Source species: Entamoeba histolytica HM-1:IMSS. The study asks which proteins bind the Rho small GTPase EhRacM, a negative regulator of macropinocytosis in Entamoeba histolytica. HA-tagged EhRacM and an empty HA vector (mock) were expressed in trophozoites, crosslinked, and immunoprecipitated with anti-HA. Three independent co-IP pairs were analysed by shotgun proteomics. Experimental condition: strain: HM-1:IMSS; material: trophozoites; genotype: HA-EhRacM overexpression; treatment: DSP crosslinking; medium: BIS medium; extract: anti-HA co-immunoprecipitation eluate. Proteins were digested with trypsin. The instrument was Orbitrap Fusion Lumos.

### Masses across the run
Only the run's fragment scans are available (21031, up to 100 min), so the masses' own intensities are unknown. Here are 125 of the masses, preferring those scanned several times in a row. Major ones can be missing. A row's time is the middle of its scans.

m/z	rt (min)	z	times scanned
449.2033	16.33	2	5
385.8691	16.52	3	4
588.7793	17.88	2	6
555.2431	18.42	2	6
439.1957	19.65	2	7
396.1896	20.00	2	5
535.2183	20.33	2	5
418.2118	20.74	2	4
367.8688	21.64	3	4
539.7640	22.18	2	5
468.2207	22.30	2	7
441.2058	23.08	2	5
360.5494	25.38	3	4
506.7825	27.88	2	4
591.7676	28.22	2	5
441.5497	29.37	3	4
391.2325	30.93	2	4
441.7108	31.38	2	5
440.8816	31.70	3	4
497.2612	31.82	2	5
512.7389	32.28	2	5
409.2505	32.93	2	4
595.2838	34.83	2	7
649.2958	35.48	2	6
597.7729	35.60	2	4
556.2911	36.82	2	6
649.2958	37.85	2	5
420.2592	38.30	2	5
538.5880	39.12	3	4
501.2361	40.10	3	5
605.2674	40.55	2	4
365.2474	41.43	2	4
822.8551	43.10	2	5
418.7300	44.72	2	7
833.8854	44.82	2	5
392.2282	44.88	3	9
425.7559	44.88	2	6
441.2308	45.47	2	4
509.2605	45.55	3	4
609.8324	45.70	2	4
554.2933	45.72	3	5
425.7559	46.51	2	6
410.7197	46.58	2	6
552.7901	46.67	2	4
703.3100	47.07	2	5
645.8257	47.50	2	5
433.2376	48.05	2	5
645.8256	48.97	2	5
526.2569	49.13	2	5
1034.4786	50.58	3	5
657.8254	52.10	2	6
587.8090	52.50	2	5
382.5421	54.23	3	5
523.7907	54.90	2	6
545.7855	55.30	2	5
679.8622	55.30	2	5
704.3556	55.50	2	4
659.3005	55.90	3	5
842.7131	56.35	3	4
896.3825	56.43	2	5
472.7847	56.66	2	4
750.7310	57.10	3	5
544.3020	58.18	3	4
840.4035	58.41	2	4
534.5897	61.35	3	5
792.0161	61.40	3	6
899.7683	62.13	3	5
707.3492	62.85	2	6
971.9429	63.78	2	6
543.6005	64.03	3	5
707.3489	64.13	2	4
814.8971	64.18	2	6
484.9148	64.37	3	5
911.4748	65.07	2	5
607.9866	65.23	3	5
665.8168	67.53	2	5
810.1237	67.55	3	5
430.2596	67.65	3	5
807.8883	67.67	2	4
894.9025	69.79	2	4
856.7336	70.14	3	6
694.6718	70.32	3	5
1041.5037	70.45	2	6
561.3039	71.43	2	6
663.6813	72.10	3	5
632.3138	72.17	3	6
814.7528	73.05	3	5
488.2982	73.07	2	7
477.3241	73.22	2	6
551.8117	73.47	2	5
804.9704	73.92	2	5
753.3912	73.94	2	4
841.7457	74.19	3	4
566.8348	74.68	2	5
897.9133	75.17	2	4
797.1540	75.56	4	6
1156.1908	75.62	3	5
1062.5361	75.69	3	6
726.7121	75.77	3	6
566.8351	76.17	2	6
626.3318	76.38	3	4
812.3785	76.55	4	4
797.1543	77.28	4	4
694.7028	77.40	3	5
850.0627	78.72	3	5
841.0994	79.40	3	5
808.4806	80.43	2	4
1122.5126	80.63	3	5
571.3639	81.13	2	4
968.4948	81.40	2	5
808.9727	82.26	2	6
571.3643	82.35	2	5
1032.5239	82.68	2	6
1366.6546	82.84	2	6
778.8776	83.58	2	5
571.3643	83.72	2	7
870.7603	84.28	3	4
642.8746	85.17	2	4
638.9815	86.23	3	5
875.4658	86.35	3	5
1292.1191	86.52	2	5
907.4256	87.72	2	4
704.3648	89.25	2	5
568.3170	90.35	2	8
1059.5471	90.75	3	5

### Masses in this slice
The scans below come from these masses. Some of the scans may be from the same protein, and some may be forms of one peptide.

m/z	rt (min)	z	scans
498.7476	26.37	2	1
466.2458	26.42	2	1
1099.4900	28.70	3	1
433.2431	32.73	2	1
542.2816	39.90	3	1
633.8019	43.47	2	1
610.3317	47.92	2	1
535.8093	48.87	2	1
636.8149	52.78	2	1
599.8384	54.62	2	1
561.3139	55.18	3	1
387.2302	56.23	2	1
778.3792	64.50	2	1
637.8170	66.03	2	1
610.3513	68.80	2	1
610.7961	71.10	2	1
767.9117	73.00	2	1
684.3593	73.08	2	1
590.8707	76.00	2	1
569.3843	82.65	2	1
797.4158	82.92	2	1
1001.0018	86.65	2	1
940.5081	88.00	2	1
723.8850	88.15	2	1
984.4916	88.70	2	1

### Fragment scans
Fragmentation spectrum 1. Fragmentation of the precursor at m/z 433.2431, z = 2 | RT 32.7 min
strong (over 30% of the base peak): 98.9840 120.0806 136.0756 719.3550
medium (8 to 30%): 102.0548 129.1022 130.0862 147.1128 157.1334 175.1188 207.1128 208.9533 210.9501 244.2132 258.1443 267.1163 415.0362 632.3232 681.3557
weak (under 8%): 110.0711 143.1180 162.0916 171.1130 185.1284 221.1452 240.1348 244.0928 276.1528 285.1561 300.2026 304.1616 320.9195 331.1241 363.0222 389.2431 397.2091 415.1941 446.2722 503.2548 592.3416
Fragment annotation: none
Sequence: no confident match

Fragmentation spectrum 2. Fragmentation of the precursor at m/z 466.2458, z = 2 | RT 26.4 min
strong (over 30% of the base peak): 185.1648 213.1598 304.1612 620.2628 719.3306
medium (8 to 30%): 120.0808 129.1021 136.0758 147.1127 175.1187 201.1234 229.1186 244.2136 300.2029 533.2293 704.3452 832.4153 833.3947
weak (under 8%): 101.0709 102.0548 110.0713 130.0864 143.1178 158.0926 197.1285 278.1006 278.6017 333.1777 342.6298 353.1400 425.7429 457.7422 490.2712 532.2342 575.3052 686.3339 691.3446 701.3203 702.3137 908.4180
Fragment annotation: 175.1187: y1 | 304.1612: y2 | 533.2293: y4 | 620.2628: y5 | 719.3306: y6 | 832.4153: y7 | 213.1598: b2 | 158.0926: y1-NH3 | 701.3203: y6-H2O | 185.1648: a2 | 102.0548: Imm-E
Sequence: VLVSNDER (confidence 0.99)

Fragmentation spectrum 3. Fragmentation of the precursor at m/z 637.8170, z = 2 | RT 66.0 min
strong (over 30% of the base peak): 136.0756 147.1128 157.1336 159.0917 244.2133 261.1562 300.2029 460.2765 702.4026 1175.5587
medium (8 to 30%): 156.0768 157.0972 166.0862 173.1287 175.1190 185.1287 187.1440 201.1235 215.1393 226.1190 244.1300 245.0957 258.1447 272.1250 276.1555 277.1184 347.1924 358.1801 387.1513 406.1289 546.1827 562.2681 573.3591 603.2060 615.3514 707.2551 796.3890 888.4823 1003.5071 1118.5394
Fragment annotation: 147.1128: y1 | 276.1555: y2 | 347.1924: y3 | 460.2765: y4 | 573.3591: y5 | 702.4026: y6 | 888.4823: y7 | 1003.5071: y8 | 1118.5394: y9 | 1175.5587: y10 | 157.0972: b2 | 272.1250: b3 | 387.1513: b4 | 258.1447: y2-H2O | 244.1300: a3 | 157.1336: internal LA-CO | 185.1287: internal LA | 546.1827: internal DDWE | 159.0917: Imm-W
Sequence: VGDDWEILAEK (confidence 0.99)

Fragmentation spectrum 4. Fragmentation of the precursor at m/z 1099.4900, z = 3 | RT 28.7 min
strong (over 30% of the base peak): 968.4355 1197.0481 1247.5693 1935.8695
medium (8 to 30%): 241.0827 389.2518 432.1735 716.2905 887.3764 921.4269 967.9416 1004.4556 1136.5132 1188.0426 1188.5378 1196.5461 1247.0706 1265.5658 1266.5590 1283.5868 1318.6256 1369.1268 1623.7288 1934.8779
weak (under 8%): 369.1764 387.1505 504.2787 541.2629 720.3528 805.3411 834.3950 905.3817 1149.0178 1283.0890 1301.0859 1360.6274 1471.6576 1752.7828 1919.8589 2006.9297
Fragment annotation: 389.2518: y3 | 504.2787: y4 | 720.3528: y6 | 834.3950: y7 | 921.4269: y8 | 1136.5132: y10 | 1265.5658: y11 | 1934.8779: y17 | 967.9416: y17 2+ | 1196.5461: y22 2+ | 1247.0706: y23 2+ | 432.1735: b4 | 905.3817: b9 | 1188.0426: y22-NH3 2+ | 887.3764: b9-H2O | 387.1505: internal QEE | 1188.5378: y22-NH3 2+ 13C | 1247.5693: y23 2+ 13C | 1266.5590: y11 13C | 1935.8695: y17 13C
Sequence: SSQEETAATPSTTAPSQTQQESQSNSEDNKK (confidence 0.90)

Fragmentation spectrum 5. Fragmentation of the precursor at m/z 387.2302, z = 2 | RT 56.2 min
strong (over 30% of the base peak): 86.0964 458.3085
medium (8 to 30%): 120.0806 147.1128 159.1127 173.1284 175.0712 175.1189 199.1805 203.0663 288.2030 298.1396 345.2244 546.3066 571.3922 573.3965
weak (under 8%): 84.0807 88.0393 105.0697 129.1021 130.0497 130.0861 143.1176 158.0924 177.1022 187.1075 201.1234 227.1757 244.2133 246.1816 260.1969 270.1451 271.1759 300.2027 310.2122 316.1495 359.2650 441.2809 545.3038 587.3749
Fragment annotation: 175.1189: y1 | 288.2030: y2 | 345.2244: y3 | 458.3085: y4 | 571.3922: y5 | 203.0663: b2 | 316.1495: b3 | 158.0924: y1-NH3 | 271.1759: y2-NH3 | 441.2809: y4-NH3 | 298.1396: b3-H2O | 88.0393: a1 | 175.0712: a2 | 173.1284: internal SI-CO | 199.1805: internal IL-CO | 201.1234: internal SI | 227.1757: internal IL | 86.0964: Imm-L/I
Sequence: DSILGLR (confidence 0.99)

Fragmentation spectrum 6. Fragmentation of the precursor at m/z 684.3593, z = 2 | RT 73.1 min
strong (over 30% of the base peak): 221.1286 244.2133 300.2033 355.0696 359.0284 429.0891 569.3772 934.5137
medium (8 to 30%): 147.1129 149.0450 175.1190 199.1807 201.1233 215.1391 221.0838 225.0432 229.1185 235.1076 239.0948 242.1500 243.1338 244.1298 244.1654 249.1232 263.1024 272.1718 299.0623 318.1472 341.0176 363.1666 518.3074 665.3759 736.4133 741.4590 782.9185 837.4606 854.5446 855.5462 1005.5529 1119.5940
Fragment annotation: 175.1190: y1 | 272.1718: y2 | 518.3074: y4 | 665.3759: y5 | 736.4133: y6 | 837.4606: y7 | 934.5137: y8 | 1005.5529: y9 | 1119.5940: y10 | 249.1232: b2 | 363.1666: b3 | 221.1286: a2
Sequence: TFNAPTAFFVPR (confidence 0.99)

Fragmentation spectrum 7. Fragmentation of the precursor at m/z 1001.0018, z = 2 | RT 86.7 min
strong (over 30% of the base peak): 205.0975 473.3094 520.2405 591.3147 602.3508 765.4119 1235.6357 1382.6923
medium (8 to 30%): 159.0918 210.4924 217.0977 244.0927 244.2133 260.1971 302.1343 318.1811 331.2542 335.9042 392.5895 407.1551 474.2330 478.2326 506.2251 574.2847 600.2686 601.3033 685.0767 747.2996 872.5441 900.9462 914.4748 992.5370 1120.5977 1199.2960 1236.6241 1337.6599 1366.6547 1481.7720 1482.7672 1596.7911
Fragment annotation: 260.1971: y2 | 473.3094: y4 | 602.3508: y5 | 765.4119: y6 | 992.5370: y8 | 1120.5977: y9 | 1235.6357: y10 | 1382.6923: y11 | 1481.7720: y12 | 1596.7911: y13 | 205.0975: b2 | 318.1811: b3 | 520.2405: b5 | 601.3033: b6-H2O | 244.0927: internal DQ | 302.1343: internal SDV | 407.1551: internal YEN | 506.2251: internal YENV | 1482.7672: y12 13C
Sequence: FGLSDVFDQNLYENVIK (confidence 0.99)

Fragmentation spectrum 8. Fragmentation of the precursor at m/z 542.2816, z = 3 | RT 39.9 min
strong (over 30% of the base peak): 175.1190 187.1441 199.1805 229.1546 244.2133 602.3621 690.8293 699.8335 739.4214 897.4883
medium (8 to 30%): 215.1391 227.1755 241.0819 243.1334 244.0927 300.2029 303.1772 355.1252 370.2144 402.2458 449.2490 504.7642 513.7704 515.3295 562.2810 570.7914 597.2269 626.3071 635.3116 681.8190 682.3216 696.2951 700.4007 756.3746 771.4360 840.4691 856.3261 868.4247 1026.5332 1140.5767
Fragment annotation: 175.1190: y1 | 303.1772: y2 | 402.2458: y3 | 515.3295: y4 | 602.3621: y5 | 739.4214: y6 | 370.2144: y6 2+ | 840.4691: y7 | 897.4883: y8 | 449.2490: y8 2+ | 1026.5332: y9 | 513.7704: y9 2+ | 1140.5767: y10 | 570.7914: y10 2+ | 635.3116: y11 2+ | 699.8335: y12 2+ | 756.3746: y13 2+ | 227.1755: b2 | 504.7642: y9-H2O 2+ | 562.2810: y10-NH3 2+ | 626.3071: y11-H2O 2+ | 690.8293: y12-H2O 2+ | 199.1805: a2 | 215.1391: internal LE-CO | 243.1334: internal LE | 244.0927: internal EN
Sequence: LLEENEGTHSIVQR (confidence 0.99)

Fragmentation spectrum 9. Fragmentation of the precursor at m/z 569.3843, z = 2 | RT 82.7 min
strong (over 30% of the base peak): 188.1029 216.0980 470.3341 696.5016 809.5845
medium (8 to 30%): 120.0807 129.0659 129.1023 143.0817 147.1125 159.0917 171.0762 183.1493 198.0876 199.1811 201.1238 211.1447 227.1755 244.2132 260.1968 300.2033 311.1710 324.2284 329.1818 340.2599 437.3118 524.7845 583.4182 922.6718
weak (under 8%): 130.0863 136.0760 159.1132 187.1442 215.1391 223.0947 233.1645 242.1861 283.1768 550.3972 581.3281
Fragment annotation: 147.1125: y1 | 260.1968: y2 | 470.3341: y4 | 583.4182: y5 | 696.5016: y6 | 809.5845: y7 | 922.6718: y8 | 216.0980: b2 | 329.1818: b3 | 129.1023: y1-H2O | 130.0863: y1-NH3 | 242.1861: y2-H2O | 198.0876: b2-H2O | 311.1710: b3-H2O | 188.1029: a2 | 183.1493: internal IP-CO | 187.1442: internal TL-CO | 199.1811: internal LI-CO | 211.1447: internal IP | 215.1391: internal TL | 227.1755: internal LI | 324.2284: internal IIP | 340.2599: internal LII | 437.3118: internal IIIP
Sequence: NTLIIIPILK (confidence 0.99)

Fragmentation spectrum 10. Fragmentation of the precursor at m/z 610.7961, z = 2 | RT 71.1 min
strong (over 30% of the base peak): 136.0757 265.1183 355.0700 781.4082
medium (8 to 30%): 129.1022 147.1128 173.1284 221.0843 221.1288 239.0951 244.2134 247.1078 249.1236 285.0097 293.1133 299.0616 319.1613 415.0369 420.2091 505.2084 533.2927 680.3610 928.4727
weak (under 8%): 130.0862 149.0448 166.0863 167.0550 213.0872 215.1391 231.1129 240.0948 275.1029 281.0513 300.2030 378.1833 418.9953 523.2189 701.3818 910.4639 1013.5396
Fragment annotation: 147.1128: y1 | 319.1613: y3 | 420.2091: y4 | 533.2927: y5 | 680.3610: y6 | 781.4082: y7 | 928.4727: y8 | 293.1133: b2 | 129.1022: y1-H2O | 130.0862: y1-NH3 | 910.4639: y8-H2O | 275.1029: b2-H2O | 523.2189: b4-H2O | 265.1183: a2 | 215.1391: internal LT | 221.1288: internal FT-CO | 231.1129: internal FT-H2O | 249.1236: internal FT | 136.0757: Imm-Y
Sequence: EYFTFLTGDK (confidence 0.99)

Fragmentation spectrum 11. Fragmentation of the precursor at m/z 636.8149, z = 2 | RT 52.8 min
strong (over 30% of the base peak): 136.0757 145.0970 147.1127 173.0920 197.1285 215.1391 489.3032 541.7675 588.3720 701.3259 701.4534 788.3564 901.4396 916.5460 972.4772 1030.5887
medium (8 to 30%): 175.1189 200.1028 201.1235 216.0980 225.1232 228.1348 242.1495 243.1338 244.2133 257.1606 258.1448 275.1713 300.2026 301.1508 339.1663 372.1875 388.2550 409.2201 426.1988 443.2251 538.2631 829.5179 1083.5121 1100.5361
Fragment annotation: 175.1189: y1 | 409.2201: y3 | 538.2631: y4 | 701.3259: y5 | 788.3564: y6 | 901.4396: y7 | 972.4772: y8 | 1100.5361: y9 | 173.0920: b2 | 301.1508: b3 | 372.1875: b4 | 1083.5121: y9-NH3 | 541.7675: y9-H2O 2+ | 145.0970: a2 | 200.1028: internal AQ | 201.1235: internal LS | 136.0757: Imm-Y
Sequence: TAQALSYEFSR (confidence 0.99)
Likely also present: ELNSQLVTLQK, 2+, precursor 636.86. Ions: 147.1127: y1 | 243.1338: b2 | 275.1713: y2 | 388.2550: y3 | 489.3032: y4 | 588.3720: y5 | 701.4534: y6 | 829.5179: y7 | 916.5460: y8 | 1030.5887: y9

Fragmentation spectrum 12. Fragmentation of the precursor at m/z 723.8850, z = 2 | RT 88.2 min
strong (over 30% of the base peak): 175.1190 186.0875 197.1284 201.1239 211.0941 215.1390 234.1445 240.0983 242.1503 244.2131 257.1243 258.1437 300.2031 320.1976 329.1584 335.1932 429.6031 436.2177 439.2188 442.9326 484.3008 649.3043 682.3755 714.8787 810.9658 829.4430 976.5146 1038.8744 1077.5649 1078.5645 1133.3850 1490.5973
Fragment annotation: 234.1445: y2 | 335.1932: y3 | 682.3755: y6 | 829.4430: y7 | 976.5146: y8 | 1077.5649: y9 | 186.0875: b2 | 257.1243: b3 | 240.0983: b3-NH3 | 714.8787: parent-H2O 2+ | 197.1284: internal LT-H2O | 215.1390: internal LT | 242.1503: internal GAL | 1078.5645: y9 13C
Sequence: QGALTFFSFLTSK (confidence 0.99)

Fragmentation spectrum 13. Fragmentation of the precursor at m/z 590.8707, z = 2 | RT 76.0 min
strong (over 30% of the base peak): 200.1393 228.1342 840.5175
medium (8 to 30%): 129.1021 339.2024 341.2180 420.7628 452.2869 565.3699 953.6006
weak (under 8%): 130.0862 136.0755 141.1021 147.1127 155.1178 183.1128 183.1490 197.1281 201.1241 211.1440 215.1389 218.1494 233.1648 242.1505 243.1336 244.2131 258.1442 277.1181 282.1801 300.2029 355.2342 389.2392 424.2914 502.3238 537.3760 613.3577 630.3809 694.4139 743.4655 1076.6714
Fragment annotation: 147.1127: y1 | 389.2392: y3 | 502.3238: y4 | 630.3809: y5 | 743.4655: y6 | 840.5175: y7 | 420.7628: y7 2+ | 953.6006: y8 | 228.1342: b2 | 341.2180: b3 | 129.1021: y1-H2O | 130.0862: y1-NH3 | 258.1442: y2-H2O | 613.3577: y5-NH3 | 200.1393: a2 | 183.1490: internal IP-CO | 211.1440: internal IP | 215.1389: internal LE-CO | 242.1505: internal IQ | 243.1336: internal LE | 339.2024: internal PIQ | 355.2342: internal IQL | 452.2869: internal IPIQ | 565.3699: internal PIQLL | 694.4139: internal PIQLLE
Sequence: NIIPIQLLEK (confidence 0.99)

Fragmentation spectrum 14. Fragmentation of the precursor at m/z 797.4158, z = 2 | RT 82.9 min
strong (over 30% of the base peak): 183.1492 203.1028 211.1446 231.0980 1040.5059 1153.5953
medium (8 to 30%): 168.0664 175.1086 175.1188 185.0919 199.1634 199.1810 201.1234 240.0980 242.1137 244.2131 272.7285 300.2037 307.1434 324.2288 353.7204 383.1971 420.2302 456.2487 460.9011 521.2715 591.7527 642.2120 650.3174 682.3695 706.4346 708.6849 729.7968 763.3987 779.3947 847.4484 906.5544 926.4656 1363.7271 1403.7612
Fragment annotation: 307.1434: y2 | 420.2302: y3 | 521.2715: y4 | 650.3174: y5 | 763.3987: y6 | 926.4656: y7 | 1040.5059: y8 | 1153.5953: y9 | 1363.7271: y11 | 682.3695: y11 2+ | 231.0980: b2 | 203.1028: a2 | 183.1492: internal PI-CO | 211.1446: internal PI | 324.2288: internal PIL
Sequence: TEPILNYIETLC(cam)K (confidence 0.99)

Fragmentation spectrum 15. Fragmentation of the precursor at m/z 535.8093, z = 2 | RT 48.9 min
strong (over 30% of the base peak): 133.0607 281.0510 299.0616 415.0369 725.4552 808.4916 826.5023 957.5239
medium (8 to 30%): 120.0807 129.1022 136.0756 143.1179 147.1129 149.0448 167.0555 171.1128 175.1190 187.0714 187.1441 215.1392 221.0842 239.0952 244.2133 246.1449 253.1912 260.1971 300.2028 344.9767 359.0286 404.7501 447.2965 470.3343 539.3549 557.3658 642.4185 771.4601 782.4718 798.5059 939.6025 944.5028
Fragment annotation: 147.1129: y1 | 260.1971: y2 | 470.3343: y4 | 642.4185: y6 | 771.4601: y7 | 957.5239: y9 | 171.1128: b2 | 129.1022: y1-H2O | 143.1179: a2
Sequence: LGEEATPILK (confidence 0.99)

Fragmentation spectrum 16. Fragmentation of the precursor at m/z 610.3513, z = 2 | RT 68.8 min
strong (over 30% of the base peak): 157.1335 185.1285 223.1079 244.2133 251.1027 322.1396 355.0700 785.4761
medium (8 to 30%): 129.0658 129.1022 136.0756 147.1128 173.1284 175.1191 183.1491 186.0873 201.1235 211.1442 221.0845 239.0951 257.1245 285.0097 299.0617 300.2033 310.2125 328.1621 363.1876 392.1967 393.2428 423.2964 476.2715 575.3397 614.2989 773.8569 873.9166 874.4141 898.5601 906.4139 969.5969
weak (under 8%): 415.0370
Fragment annotation: 147.1128: y1 | 363.1876: y3 | 476.2715: y4 | 575.3397: y5 | 785.4761: y7 | 393.2428: y7 2+ | 898.5601: y8 | 969.5969: y9 | 251.1027: b2 | 322.1396: b3 | 129.1022: y1-H2O | 223.1079: a2 | 157.1335: internal AL-CO | 173.1284: internal IS-CO | 183.1491: internal LP-CO | 185.1285: internal AL | 201.1235: internal IS | 211.1442: internal LP | 310.2125: internal PLV | 423.2964: internal LPLV | 136.0756: Imm-Y
Sequence: SYALPLVISEK (confidence 0.99)

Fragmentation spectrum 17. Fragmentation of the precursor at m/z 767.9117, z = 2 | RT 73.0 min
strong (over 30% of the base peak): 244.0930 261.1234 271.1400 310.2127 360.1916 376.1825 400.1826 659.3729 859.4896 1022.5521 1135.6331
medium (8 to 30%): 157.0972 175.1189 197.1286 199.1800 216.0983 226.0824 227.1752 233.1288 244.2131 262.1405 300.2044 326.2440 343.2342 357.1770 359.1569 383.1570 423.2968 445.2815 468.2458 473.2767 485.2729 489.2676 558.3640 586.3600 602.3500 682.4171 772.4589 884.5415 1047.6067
Fragment annotation: 262.1405: y2 | 376.1825: y3 | 489.2676: y4 | 602.3500: y5 | 659.3729: y6 | 772.4589: y7 | 859.4896: y8 | 1022.5521: y9 | 1135.6331: y10 | 157.0972: b2 | 271.1400: b3 | 400.1826: b4 | 359.1569: y3-NH3 | 383.1570: b4-NH3 | 199.1800: internal LL-CO | 216.0983: internal NE-CO | 226.0824: internal NE-H2O | 227.1752: internal LL | 244.0930: internal NE | 357.1770: internal NEI
Sequence: GVNEIYSLGLLNDK (confidence 0.99)

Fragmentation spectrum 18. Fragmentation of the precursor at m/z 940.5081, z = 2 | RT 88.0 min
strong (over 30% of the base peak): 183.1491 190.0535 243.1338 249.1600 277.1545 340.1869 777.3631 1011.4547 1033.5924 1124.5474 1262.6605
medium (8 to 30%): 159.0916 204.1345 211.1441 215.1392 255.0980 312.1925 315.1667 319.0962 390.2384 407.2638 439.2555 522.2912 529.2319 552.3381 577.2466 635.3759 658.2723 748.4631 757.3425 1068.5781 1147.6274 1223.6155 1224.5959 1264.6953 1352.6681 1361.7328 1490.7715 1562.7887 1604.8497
Fragment annotation: 407.2638: y3 | 522.2912: y4 | 635.3759: y5 | 748.4631: y6 | 1033.5924: y9 | 1147.6274: y10 | 1262.6605: y11 | 1361.7328: y12 | 1490.7715: y13 | 277.1545: b2 | 390.2384: b3 | 249.1600: a2
Sequence: YLIEVDNPSTLIDFIK (confidence 0.99)

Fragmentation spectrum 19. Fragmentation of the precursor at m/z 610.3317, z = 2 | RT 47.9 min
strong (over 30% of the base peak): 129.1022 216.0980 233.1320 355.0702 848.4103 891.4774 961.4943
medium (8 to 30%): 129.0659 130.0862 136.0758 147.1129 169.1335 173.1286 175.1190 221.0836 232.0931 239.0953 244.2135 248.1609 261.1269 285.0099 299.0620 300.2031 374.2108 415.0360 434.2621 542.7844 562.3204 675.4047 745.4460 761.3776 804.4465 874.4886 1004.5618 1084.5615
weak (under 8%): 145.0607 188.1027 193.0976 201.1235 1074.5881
Fragment annotation: 147.1129: y1 | 248.1609: y2 | 434.2621: y4 | 562.3204: y5 | 675.4047: y6 | 804.4465: y7 | 891.4774: y8 | 1004.5618: y9 | 216.0980: b2 | 129.1022: y1-H2O | 130.0862: y1-NH3 | 188.1027: a2
Sequence: TNLSEIQSVTK (confidence 0.99)
Likely also present: M(ox)ILSNTLEER, 2+, precursor 611.31. Ions: 175.1190: y1 | 261.1269: b2 | 374.2108: b3 | 761.3776: y6 | 848.4103: y7 | 961.4943: y8

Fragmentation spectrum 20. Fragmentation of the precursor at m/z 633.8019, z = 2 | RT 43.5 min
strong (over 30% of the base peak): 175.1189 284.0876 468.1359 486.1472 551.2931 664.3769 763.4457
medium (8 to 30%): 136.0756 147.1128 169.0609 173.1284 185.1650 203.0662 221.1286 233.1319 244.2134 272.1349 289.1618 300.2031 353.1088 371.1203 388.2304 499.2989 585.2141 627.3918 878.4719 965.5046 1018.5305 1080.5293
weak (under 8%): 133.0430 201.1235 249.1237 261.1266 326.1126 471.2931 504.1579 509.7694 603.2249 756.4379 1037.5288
Fragment annotation: 175.1189: y1 | 289.1618: y2 | 388.2304: y3 | 551.2931: y4 | 664.3769: y5 | 763.4457: y6 | 878.4719: y7 | 965.5046: y8 | 1080.5293: y9 | 504.1579: b5 | 603.2249: b6 | 272.1349: y2-NH3 | 169.0609: b2-H2O | 284.0876: b3-H2O | 371.1203: b4-H2O | 486.1472: b5-H2O | 585.2141: b6-H2O | 203.0662: internal DS | 136.0756: Imm-Y
Sequence: EGDSDVIYVNR (confidence 0.99)

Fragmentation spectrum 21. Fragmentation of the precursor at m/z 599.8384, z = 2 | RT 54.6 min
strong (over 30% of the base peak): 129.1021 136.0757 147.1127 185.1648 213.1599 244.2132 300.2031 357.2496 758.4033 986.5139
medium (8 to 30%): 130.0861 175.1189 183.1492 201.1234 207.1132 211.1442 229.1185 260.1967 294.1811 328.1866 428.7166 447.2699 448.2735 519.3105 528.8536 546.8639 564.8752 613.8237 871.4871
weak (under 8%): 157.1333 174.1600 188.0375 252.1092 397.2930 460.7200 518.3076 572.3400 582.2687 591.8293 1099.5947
Fragment annotation: 147.1127: y1 | 260.1967: y2 | 357.2496: y3 | 572.3400: y5 | 758.4033: y7 | 871.4871: y8 | 986.5139: y9 | 1099.5947: y10 | 213.1599: b2 | 328.1866: b3 | 129.1021: y1-H2O | 130.0861: y1-NH3 | 185.1648: a2 | 183.1492: internal PI-CO | 201.1234: internal ID-CO | 211.1442: internal PI | 229.1185: internal ID
Sequence: VIDLGENTPIK (confidence 0.99)

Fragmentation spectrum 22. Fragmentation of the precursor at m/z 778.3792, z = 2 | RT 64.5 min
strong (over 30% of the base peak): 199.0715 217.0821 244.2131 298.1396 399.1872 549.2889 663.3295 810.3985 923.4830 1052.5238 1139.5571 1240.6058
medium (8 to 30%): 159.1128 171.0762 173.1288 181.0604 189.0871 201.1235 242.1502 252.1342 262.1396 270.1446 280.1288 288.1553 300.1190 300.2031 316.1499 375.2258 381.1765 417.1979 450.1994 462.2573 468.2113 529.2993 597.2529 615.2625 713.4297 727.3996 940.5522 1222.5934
Fragment annotation: 262.1396: y2 | 375.2258: y3 | 462.2573: y4 | 549.2889: y5 | 663.3295: y6 | 810.3985: y7 | 923.4830: y8 | 1052.5238: y9 | 1139.5571: y10 | 1240.6058: y11 | 217.0821: b2 | 316.1499: b3 | 417.1979: b4 | 1222.5934: y11-H2O | 199.0715: b2-H2O | 298.1396: b3-H2O | 399.1872: b4-H2O | 615.2625: b6-H2O | 189.0871: a2 | 288.1553: a3 | 173.1288: internal VT-CO | 201.1235: internal VT
Sequence: ESVTSEIFNSSIDK (confidence 0.99)

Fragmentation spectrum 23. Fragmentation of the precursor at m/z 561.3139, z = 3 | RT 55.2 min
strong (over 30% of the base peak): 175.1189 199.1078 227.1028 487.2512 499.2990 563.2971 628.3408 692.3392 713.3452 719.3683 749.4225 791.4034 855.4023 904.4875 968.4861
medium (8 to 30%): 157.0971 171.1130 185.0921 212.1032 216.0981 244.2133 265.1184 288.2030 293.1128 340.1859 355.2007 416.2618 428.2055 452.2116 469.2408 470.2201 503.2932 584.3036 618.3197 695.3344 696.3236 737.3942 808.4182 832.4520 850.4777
Fragment annotation: 175.1189: y1 | 416.2618: y3 | 503.2932: y4 | 618.3197: y5 | 719.3683: y6 | 832.4520: y7 | 749.4225: y13 2+ | 185.0921: b2 | 737.3942: b7 | 850.4777: b8 | 157.0971: a2
Sequence: SPGERPIILTDSLQR (confidence 0.99)
Likely also present: LGTTNPEIYEM(ox)QIR, 3+, precursor 560.95. Ions: 171.1130: b2 | 288.2030: y2 | 487.2512: b5 | 563.2971: y4 | 584.3036: b6 | 692.3392: y5 | 713.3452: b7 | 855.4023: y6 | 968.4861: y7

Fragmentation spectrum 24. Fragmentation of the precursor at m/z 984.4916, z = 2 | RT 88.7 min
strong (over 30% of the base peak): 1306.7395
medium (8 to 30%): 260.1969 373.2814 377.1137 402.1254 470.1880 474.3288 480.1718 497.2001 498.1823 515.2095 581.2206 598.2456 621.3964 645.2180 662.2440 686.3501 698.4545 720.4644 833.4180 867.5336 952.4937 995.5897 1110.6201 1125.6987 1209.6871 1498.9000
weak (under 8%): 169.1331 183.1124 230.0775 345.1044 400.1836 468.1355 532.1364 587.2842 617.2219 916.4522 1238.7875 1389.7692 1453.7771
Fragment annotation: 260.1969: y2 | 373.2814: y3 | 474.3288: y4 | 621.3964: y5 | 720.4644: y6 | 867.5336: y7 | 995.5897: y8 | 1110.6201: y9 | 1209.6871: y10 | 1306.7395: y11 | 1453.7771: y12 | 400.1836: b4 | 515.2095: b5 | 662.2440: b6 | 1389.7692: y12-CH4SO | 833.4180: y14-NH3 2+ | 497.2001: b5-H2O | 498.1823: b5-NH3 | 598.2456: b6-CH4SO | 645.2180: b6-NH3 | 952.4937: parent-CH4SO 2+ | 230.0775: internal DN | 345.1044: internal DND | 377.1137: internal NDM(ox) | 402.1254: internal GDND | 587.2842: internal PVDQF | 686.3501: internal PVDQFV
Sequence: IGDNDM(ox)PVDQFVFTLLK (confidence 0.99)

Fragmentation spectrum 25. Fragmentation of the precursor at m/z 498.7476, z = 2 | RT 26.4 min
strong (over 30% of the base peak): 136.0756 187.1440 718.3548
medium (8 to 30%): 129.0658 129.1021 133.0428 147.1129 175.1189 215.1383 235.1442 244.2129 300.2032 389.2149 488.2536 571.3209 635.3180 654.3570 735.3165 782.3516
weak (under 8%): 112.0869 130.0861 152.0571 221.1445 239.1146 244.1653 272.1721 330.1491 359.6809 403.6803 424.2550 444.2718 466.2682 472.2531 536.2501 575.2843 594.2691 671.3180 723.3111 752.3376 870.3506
Fragment annotation: 147.1129: y1 | 389.2149: y4 | 536.2501: y5 | 635.3180: y6 | 782.3516: y7 | 215.1383: b2 | 129.1021: y1-H2O | 130.0861: y1-NH3 | 472.2531: y5-CH4SO | 571.3209: y6-CH4SO | 718.3548: y7-CH4SO | 187.1440: a2
Sequence: TIM(ox)VM(ox)AGNK (confidence 0.99)

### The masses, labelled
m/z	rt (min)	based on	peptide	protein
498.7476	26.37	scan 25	TIM(ox)VM(ox)AGNK	small monomeric GTPase (C4MAI1)
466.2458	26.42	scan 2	VLVSNDER	RING-type domain-containing protein (B1N2V3)
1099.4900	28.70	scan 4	SSQEETAATPSTTAPSQTQQESQSNSEDNKK	small monomeric GTPase (C4MAI1)
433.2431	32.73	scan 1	unassigned	-
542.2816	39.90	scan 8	LLEENEGTHSIVQR	Uncharacterized protein (C4LX90)
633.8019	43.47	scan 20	EGDSDVIYVNR	PH domain containing protein (C4M2W2)
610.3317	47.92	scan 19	TNLSEIQSVTK	Uncharacterized protein (C4LX90)
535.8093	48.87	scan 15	LGEEATPILK	Uncharacterized protein (C4LX90)
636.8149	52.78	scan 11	TAQALSYEFSR	Uncharacterized protein (C4LX90)
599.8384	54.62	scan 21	VIDLGENTPIK	Importin alpha, putative (C4LT86)
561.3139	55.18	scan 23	SPGERPIILTDSLQR	RING-type domain-containing protein (B1N2V3)
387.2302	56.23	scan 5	DSILGLR	small monomeric GTPase (C4MAI1)
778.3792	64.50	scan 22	ESVTSEIFNSSIDK	Uncharacterized protein (C4LX90)
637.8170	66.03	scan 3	VGDDWEILAEK	Uncharacterized protein (C4LX90)
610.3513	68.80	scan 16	SYALPLVISEK	Uncharacterized protein (C4LX90)
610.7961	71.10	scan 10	EYFTFLTGDK	PH domain containing protein (C4M2W2)
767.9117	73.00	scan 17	GVNEIYSLGLLNDK	RING-type domain-containing protein (B1N2V3)
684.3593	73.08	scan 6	TFNAPTAFFVPR	RING-type domain-containing protein (B1N2V3)
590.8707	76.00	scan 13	NIIPIQLLEK	Importin alpha, putative (C4LT86)
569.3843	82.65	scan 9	NTLIIIPILK	Importin alpha, putative (C4LT86)
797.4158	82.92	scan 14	TEPILNYIETLC(cam)K	Uncharacterized protein (C4LX90)
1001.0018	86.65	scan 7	FGLSDVFDQNLYENVIK	Uncharacterized protein (C4LX90)
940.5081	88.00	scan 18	YLIEVDNPSTLIDFIK	PH domain containing protein (C4M2W2)
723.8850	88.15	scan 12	QGALTFFSFLTSK	Uncharacterized protein (C4LX90)
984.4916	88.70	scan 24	IGDNDM(ox)PVDQFVFTLLK	Uncharacterized protein (C4LX90)

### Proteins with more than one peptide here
- Scans 2, 6, 17 and 23: 4 peptides of RING-type domain-containing protein (EHI_159840, B1N2V3). These scans cover residues 166-180, 271-296 and 314-321 of its 943 residues.
- Scans 3, 7, 8, 11, 12, 14, 15, 16, 19, 22 and 24: 11 peptides of Uncharacterized protein (EHI_013240, C4LX90). These scans cover residues 281-291, 303-315, 620-632, 837-850, 891-900, 941-951, 1260-1276, 1440-1450, 1616-1632, 1805-1815 and 1981-1994 of its 2020 residues.
- Scans 4, 5 and 25: 3 peptides of small monomeric GTPase (EHI_196530, C4MAI1). These scans cover residues 100-106, 111-119 and 169-199 of its 212 residues.
- Scans 9, 13 and 21: 3 peptides of Importin alpha, putative (EHI_044650, C4LT86). These scans cover residues 38-48, 228-237 and 281-290 of its 488 residues.
- Scans 10, 18 and 20: 3 peptides of PH domain containing protein (EHI_188950, C4M2W2). These scans cover residues 89-104, 236-246 and 262-271 of its 553 residues.